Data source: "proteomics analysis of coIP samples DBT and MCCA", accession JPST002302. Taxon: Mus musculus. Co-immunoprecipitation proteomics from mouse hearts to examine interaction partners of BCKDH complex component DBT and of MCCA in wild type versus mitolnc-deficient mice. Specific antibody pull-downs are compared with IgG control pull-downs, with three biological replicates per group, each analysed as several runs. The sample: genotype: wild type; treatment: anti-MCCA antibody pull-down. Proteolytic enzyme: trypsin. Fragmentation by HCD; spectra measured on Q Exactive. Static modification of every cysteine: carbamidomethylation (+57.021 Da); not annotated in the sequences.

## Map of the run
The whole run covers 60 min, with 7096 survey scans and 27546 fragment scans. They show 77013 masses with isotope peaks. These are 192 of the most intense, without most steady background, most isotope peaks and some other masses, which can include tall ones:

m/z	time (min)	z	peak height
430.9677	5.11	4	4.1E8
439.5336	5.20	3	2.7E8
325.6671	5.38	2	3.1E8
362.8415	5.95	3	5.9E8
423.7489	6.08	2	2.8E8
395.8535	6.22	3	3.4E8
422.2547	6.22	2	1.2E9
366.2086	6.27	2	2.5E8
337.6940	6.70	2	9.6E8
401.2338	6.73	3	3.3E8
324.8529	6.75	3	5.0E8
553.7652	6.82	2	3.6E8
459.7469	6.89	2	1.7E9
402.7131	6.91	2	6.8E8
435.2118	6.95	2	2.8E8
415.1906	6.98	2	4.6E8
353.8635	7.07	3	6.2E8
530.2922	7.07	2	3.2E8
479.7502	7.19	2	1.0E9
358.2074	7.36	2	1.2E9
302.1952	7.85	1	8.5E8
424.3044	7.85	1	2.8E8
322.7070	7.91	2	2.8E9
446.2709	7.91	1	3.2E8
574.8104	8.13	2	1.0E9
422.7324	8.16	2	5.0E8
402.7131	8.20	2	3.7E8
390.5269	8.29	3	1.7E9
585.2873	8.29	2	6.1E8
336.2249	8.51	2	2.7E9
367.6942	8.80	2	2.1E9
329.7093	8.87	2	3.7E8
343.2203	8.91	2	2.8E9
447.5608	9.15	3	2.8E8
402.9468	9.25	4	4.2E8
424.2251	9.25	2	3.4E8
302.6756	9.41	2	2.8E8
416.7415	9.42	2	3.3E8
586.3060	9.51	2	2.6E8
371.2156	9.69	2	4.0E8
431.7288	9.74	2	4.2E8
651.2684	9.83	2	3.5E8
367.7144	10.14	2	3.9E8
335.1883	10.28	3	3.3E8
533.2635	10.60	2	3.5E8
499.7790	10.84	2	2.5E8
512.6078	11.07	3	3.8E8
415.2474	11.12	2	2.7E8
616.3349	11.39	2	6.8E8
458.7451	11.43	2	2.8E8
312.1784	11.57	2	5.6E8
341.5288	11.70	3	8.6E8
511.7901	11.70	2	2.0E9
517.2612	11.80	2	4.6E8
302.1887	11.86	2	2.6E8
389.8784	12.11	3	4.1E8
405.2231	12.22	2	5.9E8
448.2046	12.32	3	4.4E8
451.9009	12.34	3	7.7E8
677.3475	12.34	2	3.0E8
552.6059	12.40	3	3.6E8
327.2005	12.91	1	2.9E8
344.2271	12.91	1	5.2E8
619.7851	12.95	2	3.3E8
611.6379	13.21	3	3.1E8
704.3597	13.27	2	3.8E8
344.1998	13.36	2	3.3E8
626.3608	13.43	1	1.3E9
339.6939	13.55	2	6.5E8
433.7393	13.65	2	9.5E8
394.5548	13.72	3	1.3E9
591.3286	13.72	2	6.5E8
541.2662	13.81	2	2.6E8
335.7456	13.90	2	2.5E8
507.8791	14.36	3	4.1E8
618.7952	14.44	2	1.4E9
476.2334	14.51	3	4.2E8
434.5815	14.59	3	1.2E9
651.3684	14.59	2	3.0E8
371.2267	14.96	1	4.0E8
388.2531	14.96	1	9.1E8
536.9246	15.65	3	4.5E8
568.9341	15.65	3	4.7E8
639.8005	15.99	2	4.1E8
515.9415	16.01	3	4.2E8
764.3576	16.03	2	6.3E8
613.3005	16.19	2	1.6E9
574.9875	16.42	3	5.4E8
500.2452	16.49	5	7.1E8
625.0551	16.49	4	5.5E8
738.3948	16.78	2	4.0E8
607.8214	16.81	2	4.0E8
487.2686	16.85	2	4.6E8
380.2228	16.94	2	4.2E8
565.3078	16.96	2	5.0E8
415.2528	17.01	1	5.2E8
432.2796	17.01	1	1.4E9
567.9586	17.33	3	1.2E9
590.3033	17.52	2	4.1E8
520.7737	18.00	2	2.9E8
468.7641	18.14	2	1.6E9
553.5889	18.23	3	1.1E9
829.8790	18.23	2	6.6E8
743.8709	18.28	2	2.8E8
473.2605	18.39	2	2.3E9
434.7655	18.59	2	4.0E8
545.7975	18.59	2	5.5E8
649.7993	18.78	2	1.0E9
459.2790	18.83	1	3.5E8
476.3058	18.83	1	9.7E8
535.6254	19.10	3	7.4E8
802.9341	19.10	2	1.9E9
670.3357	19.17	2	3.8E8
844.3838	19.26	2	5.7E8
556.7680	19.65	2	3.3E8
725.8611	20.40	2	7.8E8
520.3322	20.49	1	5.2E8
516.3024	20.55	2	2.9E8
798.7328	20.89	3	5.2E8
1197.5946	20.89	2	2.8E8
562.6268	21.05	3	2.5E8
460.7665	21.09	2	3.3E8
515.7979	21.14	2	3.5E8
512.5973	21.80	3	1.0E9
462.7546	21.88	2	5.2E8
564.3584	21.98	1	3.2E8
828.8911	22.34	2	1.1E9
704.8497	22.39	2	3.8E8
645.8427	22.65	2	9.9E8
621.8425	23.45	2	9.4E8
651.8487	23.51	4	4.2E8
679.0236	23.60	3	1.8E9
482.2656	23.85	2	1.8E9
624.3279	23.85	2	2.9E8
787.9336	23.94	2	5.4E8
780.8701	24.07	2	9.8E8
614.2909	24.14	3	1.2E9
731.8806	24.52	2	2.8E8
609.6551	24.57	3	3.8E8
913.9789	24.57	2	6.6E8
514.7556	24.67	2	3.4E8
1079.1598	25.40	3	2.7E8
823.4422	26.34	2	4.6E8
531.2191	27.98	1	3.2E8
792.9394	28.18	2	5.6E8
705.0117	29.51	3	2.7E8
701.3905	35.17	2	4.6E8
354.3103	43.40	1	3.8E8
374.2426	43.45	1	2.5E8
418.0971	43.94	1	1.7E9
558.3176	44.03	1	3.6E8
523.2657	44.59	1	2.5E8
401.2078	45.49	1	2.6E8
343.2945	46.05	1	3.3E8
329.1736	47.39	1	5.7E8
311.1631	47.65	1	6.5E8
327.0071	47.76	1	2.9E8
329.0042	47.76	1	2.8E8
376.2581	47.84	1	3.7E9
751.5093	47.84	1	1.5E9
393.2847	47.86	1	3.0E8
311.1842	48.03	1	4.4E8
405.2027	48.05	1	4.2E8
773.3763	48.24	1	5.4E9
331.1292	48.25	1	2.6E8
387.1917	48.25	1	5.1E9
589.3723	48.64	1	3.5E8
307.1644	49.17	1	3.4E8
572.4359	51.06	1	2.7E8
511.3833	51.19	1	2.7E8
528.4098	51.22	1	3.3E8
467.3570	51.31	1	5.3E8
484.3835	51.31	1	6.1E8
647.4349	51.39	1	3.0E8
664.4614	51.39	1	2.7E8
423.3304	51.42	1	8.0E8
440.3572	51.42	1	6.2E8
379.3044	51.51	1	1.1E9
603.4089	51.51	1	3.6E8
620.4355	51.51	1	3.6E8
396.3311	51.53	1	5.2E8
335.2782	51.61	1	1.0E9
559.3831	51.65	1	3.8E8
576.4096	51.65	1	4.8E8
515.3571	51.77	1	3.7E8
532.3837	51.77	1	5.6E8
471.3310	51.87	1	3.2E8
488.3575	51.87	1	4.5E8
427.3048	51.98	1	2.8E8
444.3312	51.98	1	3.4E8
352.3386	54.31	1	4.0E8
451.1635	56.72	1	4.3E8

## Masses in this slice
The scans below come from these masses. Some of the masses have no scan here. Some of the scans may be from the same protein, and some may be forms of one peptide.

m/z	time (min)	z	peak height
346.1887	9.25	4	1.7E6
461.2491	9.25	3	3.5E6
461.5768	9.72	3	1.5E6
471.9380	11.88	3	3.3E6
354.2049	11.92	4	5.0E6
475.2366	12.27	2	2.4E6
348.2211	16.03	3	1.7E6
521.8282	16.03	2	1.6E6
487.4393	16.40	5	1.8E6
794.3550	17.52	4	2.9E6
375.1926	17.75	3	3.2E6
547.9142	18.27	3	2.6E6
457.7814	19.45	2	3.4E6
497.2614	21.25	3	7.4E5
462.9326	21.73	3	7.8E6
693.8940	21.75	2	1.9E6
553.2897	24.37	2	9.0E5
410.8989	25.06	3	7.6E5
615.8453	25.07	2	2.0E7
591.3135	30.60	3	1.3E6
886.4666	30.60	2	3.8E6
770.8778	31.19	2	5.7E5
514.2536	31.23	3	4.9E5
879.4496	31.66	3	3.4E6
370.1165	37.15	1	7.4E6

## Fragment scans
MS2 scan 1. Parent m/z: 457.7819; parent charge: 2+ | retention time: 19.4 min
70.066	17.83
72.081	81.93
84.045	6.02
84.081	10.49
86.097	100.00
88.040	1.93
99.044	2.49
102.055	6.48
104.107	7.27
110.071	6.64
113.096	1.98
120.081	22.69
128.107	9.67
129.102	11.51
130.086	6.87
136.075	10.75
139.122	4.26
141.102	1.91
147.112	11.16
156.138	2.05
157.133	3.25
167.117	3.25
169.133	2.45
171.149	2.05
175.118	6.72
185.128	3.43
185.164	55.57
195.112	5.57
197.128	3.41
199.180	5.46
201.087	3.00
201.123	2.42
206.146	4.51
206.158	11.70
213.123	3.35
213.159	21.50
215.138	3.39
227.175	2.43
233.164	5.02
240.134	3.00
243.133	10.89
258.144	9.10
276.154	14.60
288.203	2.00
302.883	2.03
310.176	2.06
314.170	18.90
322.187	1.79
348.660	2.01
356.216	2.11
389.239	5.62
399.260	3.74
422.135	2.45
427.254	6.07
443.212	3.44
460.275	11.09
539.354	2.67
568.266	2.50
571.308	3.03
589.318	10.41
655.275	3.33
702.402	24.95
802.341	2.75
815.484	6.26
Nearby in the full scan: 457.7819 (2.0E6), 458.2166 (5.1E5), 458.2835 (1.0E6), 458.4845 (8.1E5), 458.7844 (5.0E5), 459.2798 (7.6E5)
Annotated peaks: 86.097 [immonium L/I], 72.081 [immonium V], 185.164 [a2], 702.402 [y6], 213.159 [b2], 314.170 [internal-LEA], 276.154 [y2], 129.102 [y1-H2O], 147.112 [y1], 460.275 [y4], 243.133 [internal-LE], 84.081 [immonium K-NH3], 589.318 [y5], 258.144 [y2-H2O], 130.086 [y1-NH3], 102.055 [immonium E], 815.484 [y7], 427.254 [internal-LLEA], 84.045 [immonium E-H2O], 389.239 [y3], 199.180 [internal-LL-CO], 443.212 [internal-EAIE], 185.128 [internal-AI], 215.138 [internal-LE-CO], 157.133 [internal-AI-CO], 571.308 [y5-H2O], 201.087 [internal-EA], 227.175 [internal-LL], 356.216 [internal-LLE]
Interpretation: VLLEAIEK
Estimated probability: 99%
From: Pre-mRNA-processing factor 39 (Prpf39, Q8K2Z2)

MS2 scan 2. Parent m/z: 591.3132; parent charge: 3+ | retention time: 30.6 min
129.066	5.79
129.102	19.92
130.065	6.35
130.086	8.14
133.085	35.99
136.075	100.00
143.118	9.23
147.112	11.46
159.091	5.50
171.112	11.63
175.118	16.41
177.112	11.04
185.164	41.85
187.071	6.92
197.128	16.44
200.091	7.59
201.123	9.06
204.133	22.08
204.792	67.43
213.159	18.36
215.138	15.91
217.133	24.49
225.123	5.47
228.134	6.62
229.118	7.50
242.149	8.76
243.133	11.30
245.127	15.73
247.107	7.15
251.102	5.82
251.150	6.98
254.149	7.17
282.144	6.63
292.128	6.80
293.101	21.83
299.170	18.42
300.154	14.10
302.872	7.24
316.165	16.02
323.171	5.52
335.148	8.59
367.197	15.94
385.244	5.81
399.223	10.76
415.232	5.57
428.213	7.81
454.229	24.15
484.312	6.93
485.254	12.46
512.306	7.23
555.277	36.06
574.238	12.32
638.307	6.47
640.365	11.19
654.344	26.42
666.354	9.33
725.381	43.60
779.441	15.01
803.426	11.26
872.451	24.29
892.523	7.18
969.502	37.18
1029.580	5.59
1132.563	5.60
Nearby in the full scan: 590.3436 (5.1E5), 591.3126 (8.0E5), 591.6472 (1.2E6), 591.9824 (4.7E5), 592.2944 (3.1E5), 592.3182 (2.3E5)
Annotated peaks: 136.075 [immonium Y], 725.381 [y7], 185.164 [a2], 969.502 [y9], 555.277 [y5], 654.344 [y6], 217.133 [internal-PF-CO], 872.451 [y8], 454.229 [y4], 204.133 [y2], 129.102 [y1-H2O], 299.170 [internal-GLQ], 213.159 [b2], 316.165 [internal-PFA], 367.197 [y3], 215.138 [internal-LE-CO], 245.127 [internal-PF], 300.154 [internal-LEG], 485.254 [y9++], 171.112 [internal-GL], 147.112 [y1], 243.133 [internal-LE], 803.426 [b7], 640.365 [b6], 399.223 [b4], 143.118 [internal-GL-CO], 201.123 [internal-VT], 242.149 [internal-LQ], 130.086 [y1-NH3], 428.213 [y8-NH3++], 512.306 [b5], 484.312 [a5], 187.071 [internal-EG], 292.128 [internal-QY], 282.144 [internal-LEG-H2O], 251.102 [internal-SY], 1132.563 [y10], 415.232 [internal-PFAV], 225.123 [internal-LE-H2O]
Interpretation: VLEGLQYPFAVTSYGK
Estimated probability: 99%
From: Nidogen-1 (Nid1, P10493)

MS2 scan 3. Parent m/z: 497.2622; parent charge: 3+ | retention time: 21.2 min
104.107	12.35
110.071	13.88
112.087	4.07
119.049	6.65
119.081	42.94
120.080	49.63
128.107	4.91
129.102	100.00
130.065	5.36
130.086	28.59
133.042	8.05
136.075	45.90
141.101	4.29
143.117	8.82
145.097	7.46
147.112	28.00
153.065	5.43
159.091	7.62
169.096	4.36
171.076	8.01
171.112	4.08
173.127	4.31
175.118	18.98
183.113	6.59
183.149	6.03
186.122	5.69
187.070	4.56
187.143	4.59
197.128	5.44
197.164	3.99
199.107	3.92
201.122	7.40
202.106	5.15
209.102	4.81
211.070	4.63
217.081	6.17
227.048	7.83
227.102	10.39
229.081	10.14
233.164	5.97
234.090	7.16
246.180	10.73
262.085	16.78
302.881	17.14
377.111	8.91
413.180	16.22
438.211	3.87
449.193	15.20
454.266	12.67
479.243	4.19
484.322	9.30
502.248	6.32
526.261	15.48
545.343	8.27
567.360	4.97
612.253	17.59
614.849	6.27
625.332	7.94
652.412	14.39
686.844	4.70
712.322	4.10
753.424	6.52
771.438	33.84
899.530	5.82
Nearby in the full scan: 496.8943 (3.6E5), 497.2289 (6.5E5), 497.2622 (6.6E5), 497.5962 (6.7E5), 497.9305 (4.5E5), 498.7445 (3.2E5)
Annotated peaks: 129.102 [y1-H2O], 771.438 [y6], 130.086 [y1-NH3], 147.112 [y1], 262.085 [b2], 413.180 [internal-PEW], 526.261 [internal-PEWL], 454.266 [internal-DIKP], 246.180 [y2], 377.111 [internal-CTD], 545.343 [y4], 133.042 [immonium C(cam)], 625.332 [internal-PEWLV], 159.091 [immonium W], 234.090 [a2], 753.424 [y6-H2O], 614.849 [y10++], 899.530 [y7]
Interpretation: TCTDIKPEWLVK
Estimated probability: 99%
From: ATP-dependent RNA helicase DHX15 (Dhx15, O35286)

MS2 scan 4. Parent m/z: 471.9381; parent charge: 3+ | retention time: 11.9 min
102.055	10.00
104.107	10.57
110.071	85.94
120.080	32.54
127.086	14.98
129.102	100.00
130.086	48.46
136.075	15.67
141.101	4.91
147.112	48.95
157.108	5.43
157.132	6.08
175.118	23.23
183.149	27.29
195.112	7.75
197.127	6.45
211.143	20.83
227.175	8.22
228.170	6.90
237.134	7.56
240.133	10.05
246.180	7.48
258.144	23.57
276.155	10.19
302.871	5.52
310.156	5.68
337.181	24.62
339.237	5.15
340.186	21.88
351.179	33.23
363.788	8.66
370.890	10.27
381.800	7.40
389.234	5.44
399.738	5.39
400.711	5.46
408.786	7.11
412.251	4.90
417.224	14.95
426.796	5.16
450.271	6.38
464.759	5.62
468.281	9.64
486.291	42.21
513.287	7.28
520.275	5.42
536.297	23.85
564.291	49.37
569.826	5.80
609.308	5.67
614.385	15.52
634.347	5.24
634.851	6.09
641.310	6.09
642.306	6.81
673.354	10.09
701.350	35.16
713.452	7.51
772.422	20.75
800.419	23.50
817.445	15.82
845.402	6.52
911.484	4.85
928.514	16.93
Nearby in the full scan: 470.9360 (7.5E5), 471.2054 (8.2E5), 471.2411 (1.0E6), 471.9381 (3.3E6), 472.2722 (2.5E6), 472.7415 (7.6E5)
Annotated peaks: 129.102 [y1-H2O], 110.071 [immonium H], 564.291 [b4], 147.112 [y1], 130.086 [y1-NH3], 486.291 [y4], 701.350 [b5], 351.179 [b5++], 120.080 [immonium F], 183.149 [internal-PL-CO], 536.297 [a4], 258.144 [y2-H2O], 800.419 [b6], 340.186 [internal-PLE], 211.143 [internal-PL], 772.422 [a6], 928.514 [b7], 136.075 [immonium Y], 614.385 [y5], 417.224 [b3], 276.155 [y2], 673.354 [a5], 102.055 [immonium E], 468.281 [y4-H2O], 237.134 [b2-NH3], 713.452 [y6], 513.287 [b8++], 228.170 [internal-VK], 634.851 [b10++ iso1], 569.826 [b9++], 464.759 [b7++], 400.711 [b6++], 389.234 [y3], 634.347 [b10++], 339.237 [internal-KPL], 911.484 [b7-NH3]
Interpretation: RPYFHVKPLEK
Estimated probability: 99%
From: Pre-mRNA-processing factor 39 (Prpf39, Q8K2Z2)

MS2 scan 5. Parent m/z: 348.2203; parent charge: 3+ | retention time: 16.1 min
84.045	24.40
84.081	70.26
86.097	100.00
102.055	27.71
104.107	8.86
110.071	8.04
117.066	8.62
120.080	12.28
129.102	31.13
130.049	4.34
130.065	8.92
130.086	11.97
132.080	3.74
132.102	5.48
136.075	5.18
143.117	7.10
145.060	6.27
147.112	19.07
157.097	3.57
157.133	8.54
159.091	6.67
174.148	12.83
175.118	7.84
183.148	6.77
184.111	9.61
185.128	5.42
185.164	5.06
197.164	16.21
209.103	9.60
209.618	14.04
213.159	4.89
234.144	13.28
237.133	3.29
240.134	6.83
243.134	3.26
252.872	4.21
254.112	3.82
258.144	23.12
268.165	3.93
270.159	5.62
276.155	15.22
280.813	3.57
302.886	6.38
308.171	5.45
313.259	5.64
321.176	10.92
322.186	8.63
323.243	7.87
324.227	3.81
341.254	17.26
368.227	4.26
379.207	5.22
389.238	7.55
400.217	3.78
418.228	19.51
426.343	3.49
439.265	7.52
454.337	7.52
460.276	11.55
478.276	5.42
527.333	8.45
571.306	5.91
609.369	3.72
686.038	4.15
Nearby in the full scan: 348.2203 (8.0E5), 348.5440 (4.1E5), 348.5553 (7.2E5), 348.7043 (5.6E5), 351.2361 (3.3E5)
Relative to scan 1, the neutral mass is about 128.09 Da heavier. Shared peaks include scan 1's y1, y2, y3 and y4. Shifted by that mass: that scan's b2 to 341.254 (b3 here).
Annotated peaks: 86.097 [immonium L/I], 84.081 [immonium K-NH3], 129.102 [y1-H2O], 102.055 [immonium E], 84.045 [immonium E-H2O], 258.144 [y2-H2O], 147.112 [y1], 341.254 [b3], 276.155 [y2], 130.086 [y1-NH3], 460.276 [y4], 323.243 [b3-H2O], 389.238 [y3], 454.337 [b4], 571.306 [y5-H2O], 313.259 [a3], 324.227 [b3-NH3], 426.343 [a4]
Interpretation: KVLLEAIEK
Estimated probability: 99%
From: Pre-mRNA-processing factor 39 (Prpf39, Q8K2Z2)

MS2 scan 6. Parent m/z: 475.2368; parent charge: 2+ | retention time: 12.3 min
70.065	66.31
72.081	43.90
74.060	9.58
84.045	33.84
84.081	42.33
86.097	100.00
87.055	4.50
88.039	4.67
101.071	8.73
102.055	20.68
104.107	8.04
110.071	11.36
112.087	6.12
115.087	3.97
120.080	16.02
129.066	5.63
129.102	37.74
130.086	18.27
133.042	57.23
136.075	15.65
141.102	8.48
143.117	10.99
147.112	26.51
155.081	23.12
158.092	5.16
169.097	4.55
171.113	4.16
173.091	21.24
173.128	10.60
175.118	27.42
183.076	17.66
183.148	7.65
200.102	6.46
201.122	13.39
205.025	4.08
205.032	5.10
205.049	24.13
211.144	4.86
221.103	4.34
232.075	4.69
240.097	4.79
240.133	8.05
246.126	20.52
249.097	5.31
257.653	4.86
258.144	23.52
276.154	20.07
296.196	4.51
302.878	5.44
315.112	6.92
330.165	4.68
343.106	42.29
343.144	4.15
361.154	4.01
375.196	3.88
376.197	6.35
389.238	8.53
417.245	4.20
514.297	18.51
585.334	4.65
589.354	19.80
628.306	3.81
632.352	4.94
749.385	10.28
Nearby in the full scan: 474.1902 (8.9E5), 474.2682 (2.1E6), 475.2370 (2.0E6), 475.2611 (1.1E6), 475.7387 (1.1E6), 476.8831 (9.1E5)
Annotated peaks: 86.097 [immonium L/I], 133.042 [immonium C(cam)], 84.081 [immonium K-NH3], 343.106 [b3-H2O], 129.102 [y1-H2O], 84.045 [immonium E-H2O], 147.112 [y1], 258.144 [y2-H2O], 173.091 [a2], 102.055 [a1], 276.154 [y2], 589.354 [y5], 130.086 [y1-NH3], 183.076 [b2-H2O], 749.385 [y6], 389.238 [y3], 330.165 [internal-SLE], 343.144 [internal-CIS-H2O], 361.154 [internal-CIS], 375.196 [y6++]
Interpretation: EACISLEK
Estimated probability: 99%
From: Protein argonaute-3 (Ago3, Q8CJF9)

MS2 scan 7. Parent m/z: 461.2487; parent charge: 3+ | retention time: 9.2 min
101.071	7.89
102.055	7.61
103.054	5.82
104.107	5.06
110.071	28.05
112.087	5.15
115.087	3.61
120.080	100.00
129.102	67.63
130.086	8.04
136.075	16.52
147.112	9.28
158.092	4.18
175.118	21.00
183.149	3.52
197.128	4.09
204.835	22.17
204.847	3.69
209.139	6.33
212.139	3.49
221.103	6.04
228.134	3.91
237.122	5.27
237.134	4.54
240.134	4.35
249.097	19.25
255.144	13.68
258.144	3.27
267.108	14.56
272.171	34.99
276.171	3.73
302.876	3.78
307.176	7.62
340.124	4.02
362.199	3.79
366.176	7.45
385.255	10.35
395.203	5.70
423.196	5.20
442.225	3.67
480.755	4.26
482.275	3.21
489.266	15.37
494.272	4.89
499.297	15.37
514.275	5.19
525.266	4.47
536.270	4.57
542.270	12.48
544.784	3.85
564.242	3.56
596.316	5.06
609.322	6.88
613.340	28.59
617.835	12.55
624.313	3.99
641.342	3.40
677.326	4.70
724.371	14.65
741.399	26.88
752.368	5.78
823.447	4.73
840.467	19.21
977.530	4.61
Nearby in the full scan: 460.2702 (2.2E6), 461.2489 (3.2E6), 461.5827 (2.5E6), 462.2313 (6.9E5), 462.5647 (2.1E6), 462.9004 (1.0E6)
Annotated peaks: 120.080 [immonium F], 272.171 [y2], 613.340 [y5], 110.071 [immonium H], 741.399 [y6], 175.118 [y1], 249.097 [internal-EH-H2O], 840.467 [y7], 489.266 [y8++], 499.297 [y4], 724.371 [y6-NH3], 267.108 [internal-EH], 255.144 [y2-NH3], 617.835 [y10++], 542.270 [b4], 385.255 [y3], 101.071 [immonium Q], 307.176 [y5++], 102.055 [immonium E], 366.176 [internal-EHV], 609.322 [y10-NH3++], 209.139 [internal-HV-CO], 752.368 [b6-NH3], 395.203 [internal-KEH], 514.275 [a4], 112.087 [immonium R-NH3], 596.316 [y5-NH3], 494.272 [internal-KEHV], 823.447 [y7-NH3], 977.530 [y8], 237.134 [internal-HV], 240.134 [internal-KE-H2O], 480.755 [y8-NH3++], 158.092 [y1-NH3], 624.313 [b5-NH3], 228.134 [internal-VQ], 544.784 [y9-H2O++], 276.171 [b2], 442.225 [b7++], 641.342 [b5], 258.144 [internal-KE], 482.275 [y4-NH3]
Interpretation: FKEHVQNNLPR
Estimated probability: 99%
From: Pre-mRNA-processing factor 39 (Prpf39, Q8K2Z2)

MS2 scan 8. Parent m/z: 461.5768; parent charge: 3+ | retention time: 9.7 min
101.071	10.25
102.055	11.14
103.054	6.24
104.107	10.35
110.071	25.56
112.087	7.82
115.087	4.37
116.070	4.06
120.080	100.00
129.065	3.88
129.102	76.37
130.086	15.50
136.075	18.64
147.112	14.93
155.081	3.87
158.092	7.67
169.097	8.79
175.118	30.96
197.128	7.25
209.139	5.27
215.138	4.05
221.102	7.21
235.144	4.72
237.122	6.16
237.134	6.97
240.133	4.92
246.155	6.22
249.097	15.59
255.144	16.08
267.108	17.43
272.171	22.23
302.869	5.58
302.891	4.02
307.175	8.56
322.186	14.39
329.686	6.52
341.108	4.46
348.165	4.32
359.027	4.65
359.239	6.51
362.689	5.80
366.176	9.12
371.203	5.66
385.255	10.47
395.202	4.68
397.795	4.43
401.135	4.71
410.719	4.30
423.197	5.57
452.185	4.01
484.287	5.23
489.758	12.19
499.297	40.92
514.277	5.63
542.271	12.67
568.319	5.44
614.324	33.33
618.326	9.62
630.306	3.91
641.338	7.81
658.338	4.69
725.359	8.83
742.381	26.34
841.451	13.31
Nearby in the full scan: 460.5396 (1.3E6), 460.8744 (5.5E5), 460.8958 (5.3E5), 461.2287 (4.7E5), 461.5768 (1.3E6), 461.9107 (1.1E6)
Compared with scan 7, this peptide measures about 0.98 Da heavier. Recurring here: that scan's b4, b5, y1, y2, y3 and y4. Shifted by that mass, divided by the ion's charge: scan 7's y5 to 614.324, y6 to 742.381, y7 to 841.451, y8++ to 489.758, y10++ to 618.326.
Annotated peaks: 120.080 [immonium F], 499.297 [y4], 614.324 [y5], 175.118 [y1], 742.381 [y6], 110.071 [immonium H], 272.171 [y2], 267.108 [internal-EH], 255.144 [y2-NH3], 249.097 [internal-EH-H2O], 841.451 [y7], 542.271 [b4], 489.758 [y8++], 102.055 [immonium E], 385.255 [y3], 101.071 [immonium Q], 618.326 [y10++], 366.176 [internal-EHV], 725.359 [y6-NH3], 112.087 [immonium R-NH3], 641.338 [b5], 158.092 [y1-NH3], 237.134 [internal-HV], 514.277 [a4], 209.139 [internal-HV-CO], 395.202 [internal-KEH], 348.165 [internal-EHV-H2O]
Interpretation: FKEHVQN[+0.9840]NLPR
Estimated probability: 95%
From: Pre-mRNA-processing factor 39 (Prpf39, Q8K2Z2)

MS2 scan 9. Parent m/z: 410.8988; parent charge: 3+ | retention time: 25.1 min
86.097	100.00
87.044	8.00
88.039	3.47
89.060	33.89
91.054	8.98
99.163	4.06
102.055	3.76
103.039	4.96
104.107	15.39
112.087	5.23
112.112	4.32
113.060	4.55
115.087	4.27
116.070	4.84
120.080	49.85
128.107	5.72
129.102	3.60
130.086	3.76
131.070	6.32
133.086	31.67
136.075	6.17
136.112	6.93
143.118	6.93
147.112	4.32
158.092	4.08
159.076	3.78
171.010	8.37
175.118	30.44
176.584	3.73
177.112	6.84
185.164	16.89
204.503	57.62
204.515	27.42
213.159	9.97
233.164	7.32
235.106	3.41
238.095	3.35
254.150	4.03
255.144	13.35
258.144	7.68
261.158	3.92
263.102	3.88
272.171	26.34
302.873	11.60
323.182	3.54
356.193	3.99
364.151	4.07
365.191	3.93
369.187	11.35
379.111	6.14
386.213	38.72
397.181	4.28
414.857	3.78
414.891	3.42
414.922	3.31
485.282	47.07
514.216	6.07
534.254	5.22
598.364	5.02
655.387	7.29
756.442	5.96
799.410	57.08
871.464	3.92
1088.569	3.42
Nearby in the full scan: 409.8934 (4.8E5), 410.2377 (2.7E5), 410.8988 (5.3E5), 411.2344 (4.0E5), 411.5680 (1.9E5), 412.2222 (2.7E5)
Annotated peaks: 86.097 [immonium L/I], 120.080 [immonium F], 485.282 [y4], 386.213 [y3], 175.118 [y1], 272.171 [y2], 185.164 [a2], 255.144 [y2-NH3], 369.187 [y3-NH3], 213.159 [b2], 233.164 [internal-LF-CO], 655.387 [y6], 112.087 [immonium R-NH3], 598.364 [y5], 158.092 [y1-NH3], 364.151 [internal-FDT], 871.464 [y8], 261.158 [internal-LF], 263.102 [internal-FD], 159.076 [internal-TG], 88.039 [immonium D], 235.106 [internal-FD-CO]
Interpretation: VLFDTGLVNPR
Estimated probability: 99%
From: Nidogen-1 (Nid1, P10493)

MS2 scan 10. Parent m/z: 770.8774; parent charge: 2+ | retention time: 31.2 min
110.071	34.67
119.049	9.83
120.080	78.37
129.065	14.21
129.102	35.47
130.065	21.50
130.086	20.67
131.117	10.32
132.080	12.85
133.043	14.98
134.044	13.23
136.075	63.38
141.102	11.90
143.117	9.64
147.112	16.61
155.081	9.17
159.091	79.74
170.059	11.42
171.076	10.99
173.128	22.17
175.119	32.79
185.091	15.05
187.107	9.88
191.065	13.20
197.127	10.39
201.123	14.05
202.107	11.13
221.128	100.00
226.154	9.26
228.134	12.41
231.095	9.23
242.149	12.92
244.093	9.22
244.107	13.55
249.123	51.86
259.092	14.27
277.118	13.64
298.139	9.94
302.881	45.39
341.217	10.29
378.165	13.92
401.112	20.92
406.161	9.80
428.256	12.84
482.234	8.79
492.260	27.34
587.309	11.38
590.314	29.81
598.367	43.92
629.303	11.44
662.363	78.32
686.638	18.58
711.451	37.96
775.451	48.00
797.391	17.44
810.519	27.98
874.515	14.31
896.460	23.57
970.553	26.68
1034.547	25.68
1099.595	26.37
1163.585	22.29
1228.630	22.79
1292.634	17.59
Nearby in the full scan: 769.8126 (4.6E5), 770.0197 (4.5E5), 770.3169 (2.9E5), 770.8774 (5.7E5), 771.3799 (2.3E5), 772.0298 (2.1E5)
Annotated peaks: 221.128 [a2], 120.080 [immonium F], 662.363 [y6], 249.123 [b2], 775.451 [y7], 598.367 [y6-CH4SO], 711.451 [y7-CH4SO], 175.119 [y1], 810.519 [y8-CH4SO], 492.260 [y4], 970.553 [y9-CH4SO], 1099.595 [y10-CH4SO], 1034.547 [y9], 1228.630 [y11-CH4SO], 1163.585 [y10], 1292.634 [y11], 133.043 [immonium C(cam)], 874.515 [y8], 378.165 [b3], 242.149 [internal-GLA], 406.161 [internal-FEE]
Interpretation: TFEECVLGLAM[+15.9949]VR
Estimated probability: 99%
From: Pre-mRNA-processing factor 39 (Prpf39, Q8K2Z2)

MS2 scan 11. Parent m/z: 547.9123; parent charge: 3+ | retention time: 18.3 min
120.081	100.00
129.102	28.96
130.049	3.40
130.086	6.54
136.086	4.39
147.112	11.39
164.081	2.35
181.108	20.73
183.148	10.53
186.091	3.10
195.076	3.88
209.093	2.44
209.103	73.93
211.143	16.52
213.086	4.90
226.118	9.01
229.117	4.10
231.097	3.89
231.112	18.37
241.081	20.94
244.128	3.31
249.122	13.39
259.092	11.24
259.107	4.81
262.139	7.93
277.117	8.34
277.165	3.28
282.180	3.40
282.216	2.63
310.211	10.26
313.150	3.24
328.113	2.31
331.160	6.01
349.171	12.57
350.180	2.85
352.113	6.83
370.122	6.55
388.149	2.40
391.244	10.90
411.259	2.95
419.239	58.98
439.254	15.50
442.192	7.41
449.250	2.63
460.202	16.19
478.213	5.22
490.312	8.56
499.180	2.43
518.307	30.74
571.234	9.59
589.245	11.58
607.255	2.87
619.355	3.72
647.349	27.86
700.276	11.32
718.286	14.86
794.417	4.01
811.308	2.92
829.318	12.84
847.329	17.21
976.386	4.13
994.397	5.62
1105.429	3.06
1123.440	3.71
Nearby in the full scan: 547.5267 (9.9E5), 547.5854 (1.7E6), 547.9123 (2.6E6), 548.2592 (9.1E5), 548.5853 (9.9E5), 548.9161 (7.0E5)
Annotated peaks: -
Interpretation: not identified

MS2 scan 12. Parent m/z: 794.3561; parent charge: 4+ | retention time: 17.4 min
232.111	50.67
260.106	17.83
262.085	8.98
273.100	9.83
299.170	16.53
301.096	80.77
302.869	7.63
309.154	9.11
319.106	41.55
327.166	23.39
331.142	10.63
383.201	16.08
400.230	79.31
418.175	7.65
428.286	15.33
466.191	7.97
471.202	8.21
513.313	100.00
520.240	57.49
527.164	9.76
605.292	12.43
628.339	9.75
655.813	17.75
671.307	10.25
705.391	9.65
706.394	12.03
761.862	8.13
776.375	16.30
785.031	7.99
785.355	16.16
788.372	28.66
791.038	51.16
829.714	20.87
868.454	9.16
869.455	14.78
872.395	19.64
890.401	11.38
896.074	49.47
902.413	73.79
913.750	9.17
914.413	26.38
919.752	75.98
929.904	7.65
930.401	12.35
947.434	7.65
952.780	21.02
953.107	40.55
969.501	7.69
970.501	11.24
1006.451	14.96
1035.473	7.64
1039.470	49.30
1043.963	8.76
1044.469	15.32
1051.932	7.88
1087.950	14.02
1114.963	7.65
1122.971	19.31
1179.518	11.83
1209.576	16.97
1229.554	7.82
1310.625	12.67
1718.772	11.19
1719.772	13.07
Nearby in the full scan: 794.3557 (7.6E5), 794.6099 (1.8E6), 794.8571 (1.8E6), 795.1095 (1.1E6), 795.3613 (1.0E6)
Annotated peaks: 513.313 [y4], 301.096 [b3-H2O], 400.230 [y3], 919.752 [y23+++], 902.413 [y7], 520.240 [y8++], 791.038 [y19+++], 232.111 [internal-CV-CO], 896.074 [y22+++], 1039.470 [y8], 319.106 [b3], 953.107 [y24+++ iso1], 788.372 [y6], 952.780 [y24+++], 872.395 [y21+++], 260.106 [internal-CV], 655.813 [y11++], 1209.576 [y10], 383.201 [y3-NH3], 1310.625 [y11], 605.292 [y10++], 930.401 [y15-H2O++ iso1], 331.142 [internal-CVA], 527.164 [internal-HNCD], 628.339 [y5], 262.085 [internal-TC], 471.202 [b5-H2O], 418.175 [b4], 929.904 [y15-H2O++]
Interpretation: GTCVAAEDQRPINYCETGLHNCDIPQR
Estimated probability: 99%
From: Nidogen-1 (Nid1, P10493)

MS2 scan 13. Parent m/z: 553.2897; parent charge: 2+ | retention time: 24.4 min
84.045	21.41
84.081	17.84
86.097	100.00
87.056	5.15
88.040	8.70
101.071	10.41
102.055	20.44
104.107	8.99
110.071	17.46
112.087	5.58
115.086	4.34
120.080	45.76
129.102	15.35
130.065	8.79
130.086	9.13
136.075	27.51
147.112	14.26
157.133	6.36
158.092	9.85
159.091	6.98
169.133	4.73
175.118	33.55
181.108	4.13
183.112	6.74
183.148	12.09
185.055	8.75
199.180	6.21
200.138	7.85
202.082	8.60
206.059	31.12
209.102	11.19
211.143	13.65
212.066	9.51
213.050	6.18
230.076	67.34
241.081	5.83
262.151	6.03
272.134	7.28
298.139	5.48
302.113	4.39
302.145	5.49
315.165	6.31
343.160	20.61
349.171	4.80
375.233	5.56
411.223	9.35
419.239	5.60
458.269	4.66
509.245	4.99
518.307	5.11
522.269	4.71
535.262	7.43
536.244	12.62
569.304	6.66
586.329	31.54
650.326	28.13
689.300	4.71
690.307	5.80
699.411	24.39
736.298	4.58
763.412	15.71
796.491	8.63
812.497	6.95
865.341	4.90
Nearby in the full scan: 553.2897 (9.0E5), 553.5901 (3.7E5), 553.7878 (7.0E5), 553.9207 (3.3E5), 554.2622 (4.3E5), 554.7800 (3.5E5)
Annotated peaks: 86.097 [immonium L/I], 230.076 [b2], 175.118 [y1], 586.329 [y5-CH4SO], 650.326 [y5], 699.411 [y6-CH4SO], 84.045 [immonium Q-NH3], 343.160 [b3], 763.412 [y6], 101.071 [immonium Q], 158.092 [y1-NH3], 212.066 [b2-H2O], 88.040 [a1], 202.082 [a2], 812.497 [y7-CH4SO], 315.165 [a3], 213.050 [b2-NH3], 262.151 [y2], 112.087 [immonium R-NH3], 375.233 [y3], 87.056 [immonium N], 522.269 [y4], 458.269 [y4-CH4SO]
Interpretation: DNLIQM[+15.9949]LSR
Estimated probability: 90%
From: NLR family member X1 (Nlrx1, Q3TL44)

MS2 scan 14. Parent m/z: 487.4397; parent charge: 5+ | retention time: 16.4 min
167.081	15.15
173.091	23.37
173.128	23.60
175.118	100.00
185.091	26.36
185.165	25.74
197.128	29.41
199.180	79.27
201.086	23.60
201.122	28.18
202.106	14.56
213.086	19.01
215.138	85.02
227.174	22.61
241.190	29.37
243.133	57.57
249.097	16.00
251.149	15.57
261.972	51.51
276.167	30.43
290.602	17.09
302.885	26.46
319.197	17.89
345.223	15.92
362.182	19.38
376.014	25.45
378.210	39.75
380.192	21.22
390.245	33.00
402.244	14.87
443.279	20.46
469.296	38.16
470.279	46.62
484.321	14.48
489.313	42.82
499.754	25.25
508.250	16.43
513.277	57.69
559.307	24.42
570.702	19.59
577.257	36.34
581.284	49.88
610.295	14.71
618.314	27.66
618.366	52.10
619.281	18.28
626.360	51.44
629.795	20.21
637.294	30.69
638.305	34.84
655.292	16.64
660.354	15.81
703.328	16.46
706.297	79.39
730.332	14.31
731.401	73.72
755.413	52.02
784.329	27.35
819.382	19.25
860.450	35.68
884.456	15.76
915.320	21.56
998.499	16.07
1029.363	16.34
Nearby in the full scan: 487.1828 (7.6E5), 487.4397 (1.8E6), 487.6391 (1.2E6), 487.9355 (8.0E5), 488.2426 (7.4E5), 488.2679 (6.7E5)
Annotated peaks: 175.118 [y1], 199.180 [a2], 755.413 [y6], 581.284 [y9++], 489.313 [y4], 378.210 [y6++], 469.296 [b4], 638.305 [y10++], 390.245 [y3], 499.754 [y8++], 227.174 [b2], 380.192 [internal-EIH], 629.795 [y10-NH3++], 362.182 [internal-EIH-H2O], 655.292 [y15+++], 703.328 [y11-NH3++], 508.250 [internal-EIHQ], 998.499 [y8], 884.456 [y7]
Interpretation: IIEIHQEM[+15.9949]FNYNEHEVSKR with an M+1 precursor
Estimated probability: 98%
From: Pre-mRNA-processing factor 39 (Prpf39, Q8K2Z2)

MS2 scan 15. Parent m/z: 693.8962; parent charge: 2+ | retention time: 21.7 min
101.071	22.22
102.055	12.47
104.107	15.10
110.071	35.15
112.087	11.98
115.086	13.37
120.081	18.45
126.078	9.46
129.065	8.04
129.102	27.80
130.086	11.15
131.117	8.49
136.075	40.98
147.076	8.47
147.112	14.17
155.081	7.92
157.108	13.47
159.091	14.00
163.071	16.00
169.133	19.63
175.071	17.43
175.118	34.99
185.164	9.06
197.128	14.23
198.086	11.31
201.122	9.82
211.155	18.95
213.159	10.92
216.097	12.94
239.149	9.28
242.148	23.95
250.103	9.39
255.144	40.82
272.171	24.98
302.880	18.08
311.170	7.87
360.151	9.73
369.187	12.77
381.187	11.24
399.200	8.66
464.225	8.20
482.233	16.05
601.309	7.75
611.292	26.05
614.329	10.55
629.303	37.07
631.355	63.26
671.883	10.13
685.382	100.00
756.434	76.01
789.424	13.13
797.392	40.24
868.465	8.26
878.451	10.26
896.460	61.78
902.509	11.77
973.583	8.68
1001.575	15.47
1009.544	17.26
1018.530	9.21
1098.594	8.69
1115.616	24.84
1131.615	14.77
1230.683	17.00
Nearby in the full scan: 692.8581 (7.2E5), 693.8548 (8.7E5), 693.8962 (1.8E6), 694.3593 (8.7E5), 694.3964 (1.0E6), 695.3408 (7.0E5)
Annotated peaks: 685.382 [precursor-NH3++], 756.434 [y7], 631.355 [b5], 255.144 [y2-NH3], 175.118 [y1], 272.171 [y2], 1115.616 [b10], 120.081 [immonium F], 1230.683 [y11], 1001.575 [b9], 1131.615 [y10], 157.108 [y1-H2O], 789.424 [b7], 369.187 [y3-NH3], 112.087 [immonium R-NH3], 902.509 [b8], 213.159 [internal-VL], 614.329 [b5-NH3], 239.149 [b2-NH3], 1018.530 [y9], 185.164 [internal-VL-CO], 1098.594 [b10-NH3], 973.583 [a9], 311.170 [internal-VNP]
Interpretation: RVLFDTGLVNPR
Estimated probability: 99%
From: Nidogen-1 (Nid1, P10493)

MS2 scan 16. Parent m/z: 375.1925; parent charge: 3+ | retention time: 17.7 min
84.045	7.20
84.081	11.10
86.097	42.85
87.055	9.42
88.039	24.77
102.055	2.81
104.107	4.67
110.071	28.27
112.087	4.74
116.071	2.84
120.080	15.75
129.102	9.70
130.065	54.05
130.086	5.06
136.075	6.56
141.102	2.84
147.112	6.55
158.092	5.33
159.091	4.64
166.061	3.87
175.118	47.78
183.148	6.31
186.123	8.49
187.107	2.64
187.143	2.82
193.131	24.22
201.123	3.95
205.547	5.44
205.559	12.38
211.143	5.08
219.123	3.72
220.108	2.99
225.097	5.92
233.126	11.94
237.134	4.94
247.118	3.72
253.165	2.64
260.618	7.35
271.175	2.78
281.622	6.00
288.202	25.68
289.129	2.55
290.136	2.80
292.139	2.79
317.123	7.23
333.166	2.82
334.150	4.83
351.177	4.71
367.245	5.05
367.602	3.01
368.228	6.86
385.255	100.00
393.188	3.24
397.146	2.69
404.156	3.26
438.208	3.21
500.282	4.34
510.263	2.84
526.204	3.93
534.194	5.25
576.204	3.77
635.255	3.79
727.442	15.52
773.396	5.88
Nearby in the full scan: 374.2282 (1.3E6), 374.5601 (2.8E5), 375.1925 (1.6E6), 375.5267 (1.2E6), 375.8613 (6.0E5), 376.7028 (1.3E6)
Annotated peaks: 385.255 [y3], 175.118 [y1], 86.097 [immonium L/I], 110.071 [immonium H], 288.202 [y2], 88.039 [immonium D], 193.131 [y3++], 87.055 [a1], 186.123 [a2], 368.228 [y3-NH3], 183.148 [internal-PL-CO], 225.097 [internal-HS], 773.396 [y6], 158.092 [y1-NH3], 211.143 [internal-PL], 367.245 [y3-H2O], 237.134 [internal-VH], 334.150 [b3-NH3], 112.087 [immonium R-NH3], 351.177 [b3], 159.091 [immonium W], 500.282 [y4], 526.204 [internal-HSWD], 438.208 [b4], 333.166 [b3-H2O], 271.175 [y2-NH3]
Interpretation: NVHSWDPLR
Estimated probability: 99%
From: NLR family member X1 (Nlrx1, Q3TL44)

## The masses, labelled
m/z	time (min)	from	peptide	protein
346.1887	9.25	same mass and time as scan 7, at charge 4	FKEHVQNNLPR	Prpf39
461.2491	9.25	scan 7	FKEHVQNNLPR	Prpf39
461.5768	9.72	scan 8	FKEHVQN[+0.9840]NLPR	Prpf39
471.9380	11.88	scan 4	RPYFHVKPLEK	Prpf39
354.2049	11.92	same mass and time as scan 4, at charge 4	RPYFHVKPLEK	Prpf39
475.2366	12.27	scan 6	EACISLEK	Ago3
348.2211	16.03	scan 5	KVLLEAIEK	Prpf39
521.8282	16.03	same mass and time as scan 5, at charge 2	KVLLEAIEK	Prpf39
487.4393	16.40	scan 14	IIEIHQEM[+15.9949]FNYNEHEVSKR with an M+1 precursor	Prpf39
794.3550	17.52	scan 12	GTCVAAEDQRPINYCETGLHNCDIPQR	Nid1
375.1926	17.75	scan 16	NVHSWDPLR	Nlrx1
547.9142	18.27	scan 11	not assigned	-
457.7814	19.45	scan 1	VLLEAIEK	Prpf39
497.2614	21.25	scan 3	TCTDIKPEWLVK	Dhx15
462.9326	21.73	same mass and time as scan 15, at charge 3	RVLFDTGLVNPR	Nid1
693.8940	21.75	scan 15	RVLFDTGLVNPR	Nid1
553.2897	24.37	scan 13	DNLIQM[+15.9949]LSR	Nlrx1
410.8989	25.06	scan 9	VLFDTGLVNPR	Nid1
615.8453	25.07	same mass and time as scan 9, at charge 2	VLFDTGLVNPR	Nid1
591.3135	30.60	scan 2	VLEGLQYPFAVTSYGK	Nid1
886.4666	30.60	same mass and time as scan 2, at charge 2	VLEGLQYPFAVTSYGK	Nid1
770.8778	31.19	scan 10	TFEECVLGLAM[+15.9949]VR	Prpf39
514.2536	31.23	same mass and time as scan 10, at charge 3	TFEECVLGLAM[+15.9949]VR	Prpf39
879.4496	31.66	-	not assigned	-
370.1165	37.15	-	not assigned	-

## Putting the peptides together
- Scans 1, 4, 5, 7, 8, 10 and 14: 6 peptides of Pre-mRNA-processing factor 39 (Prpf39, Q8K2Z2). These scans cover residues 245-255, 310-328, 337-347, 444-456 and 512-520 of its 665 residues.
- Scans 2, 9, 12 and 15: 4 peptides of Nidogen-1 (Nid1, P10493). These scans cover residues 746-772, 1054-1065 and 1144-1159 of its 1245 residues.
- Scans 13 and 16: 2 peptides of NLR family member X1 (Nlrx1, Q3TL44). These scans cover residues 348-356 and 920-928 of its 975 residues.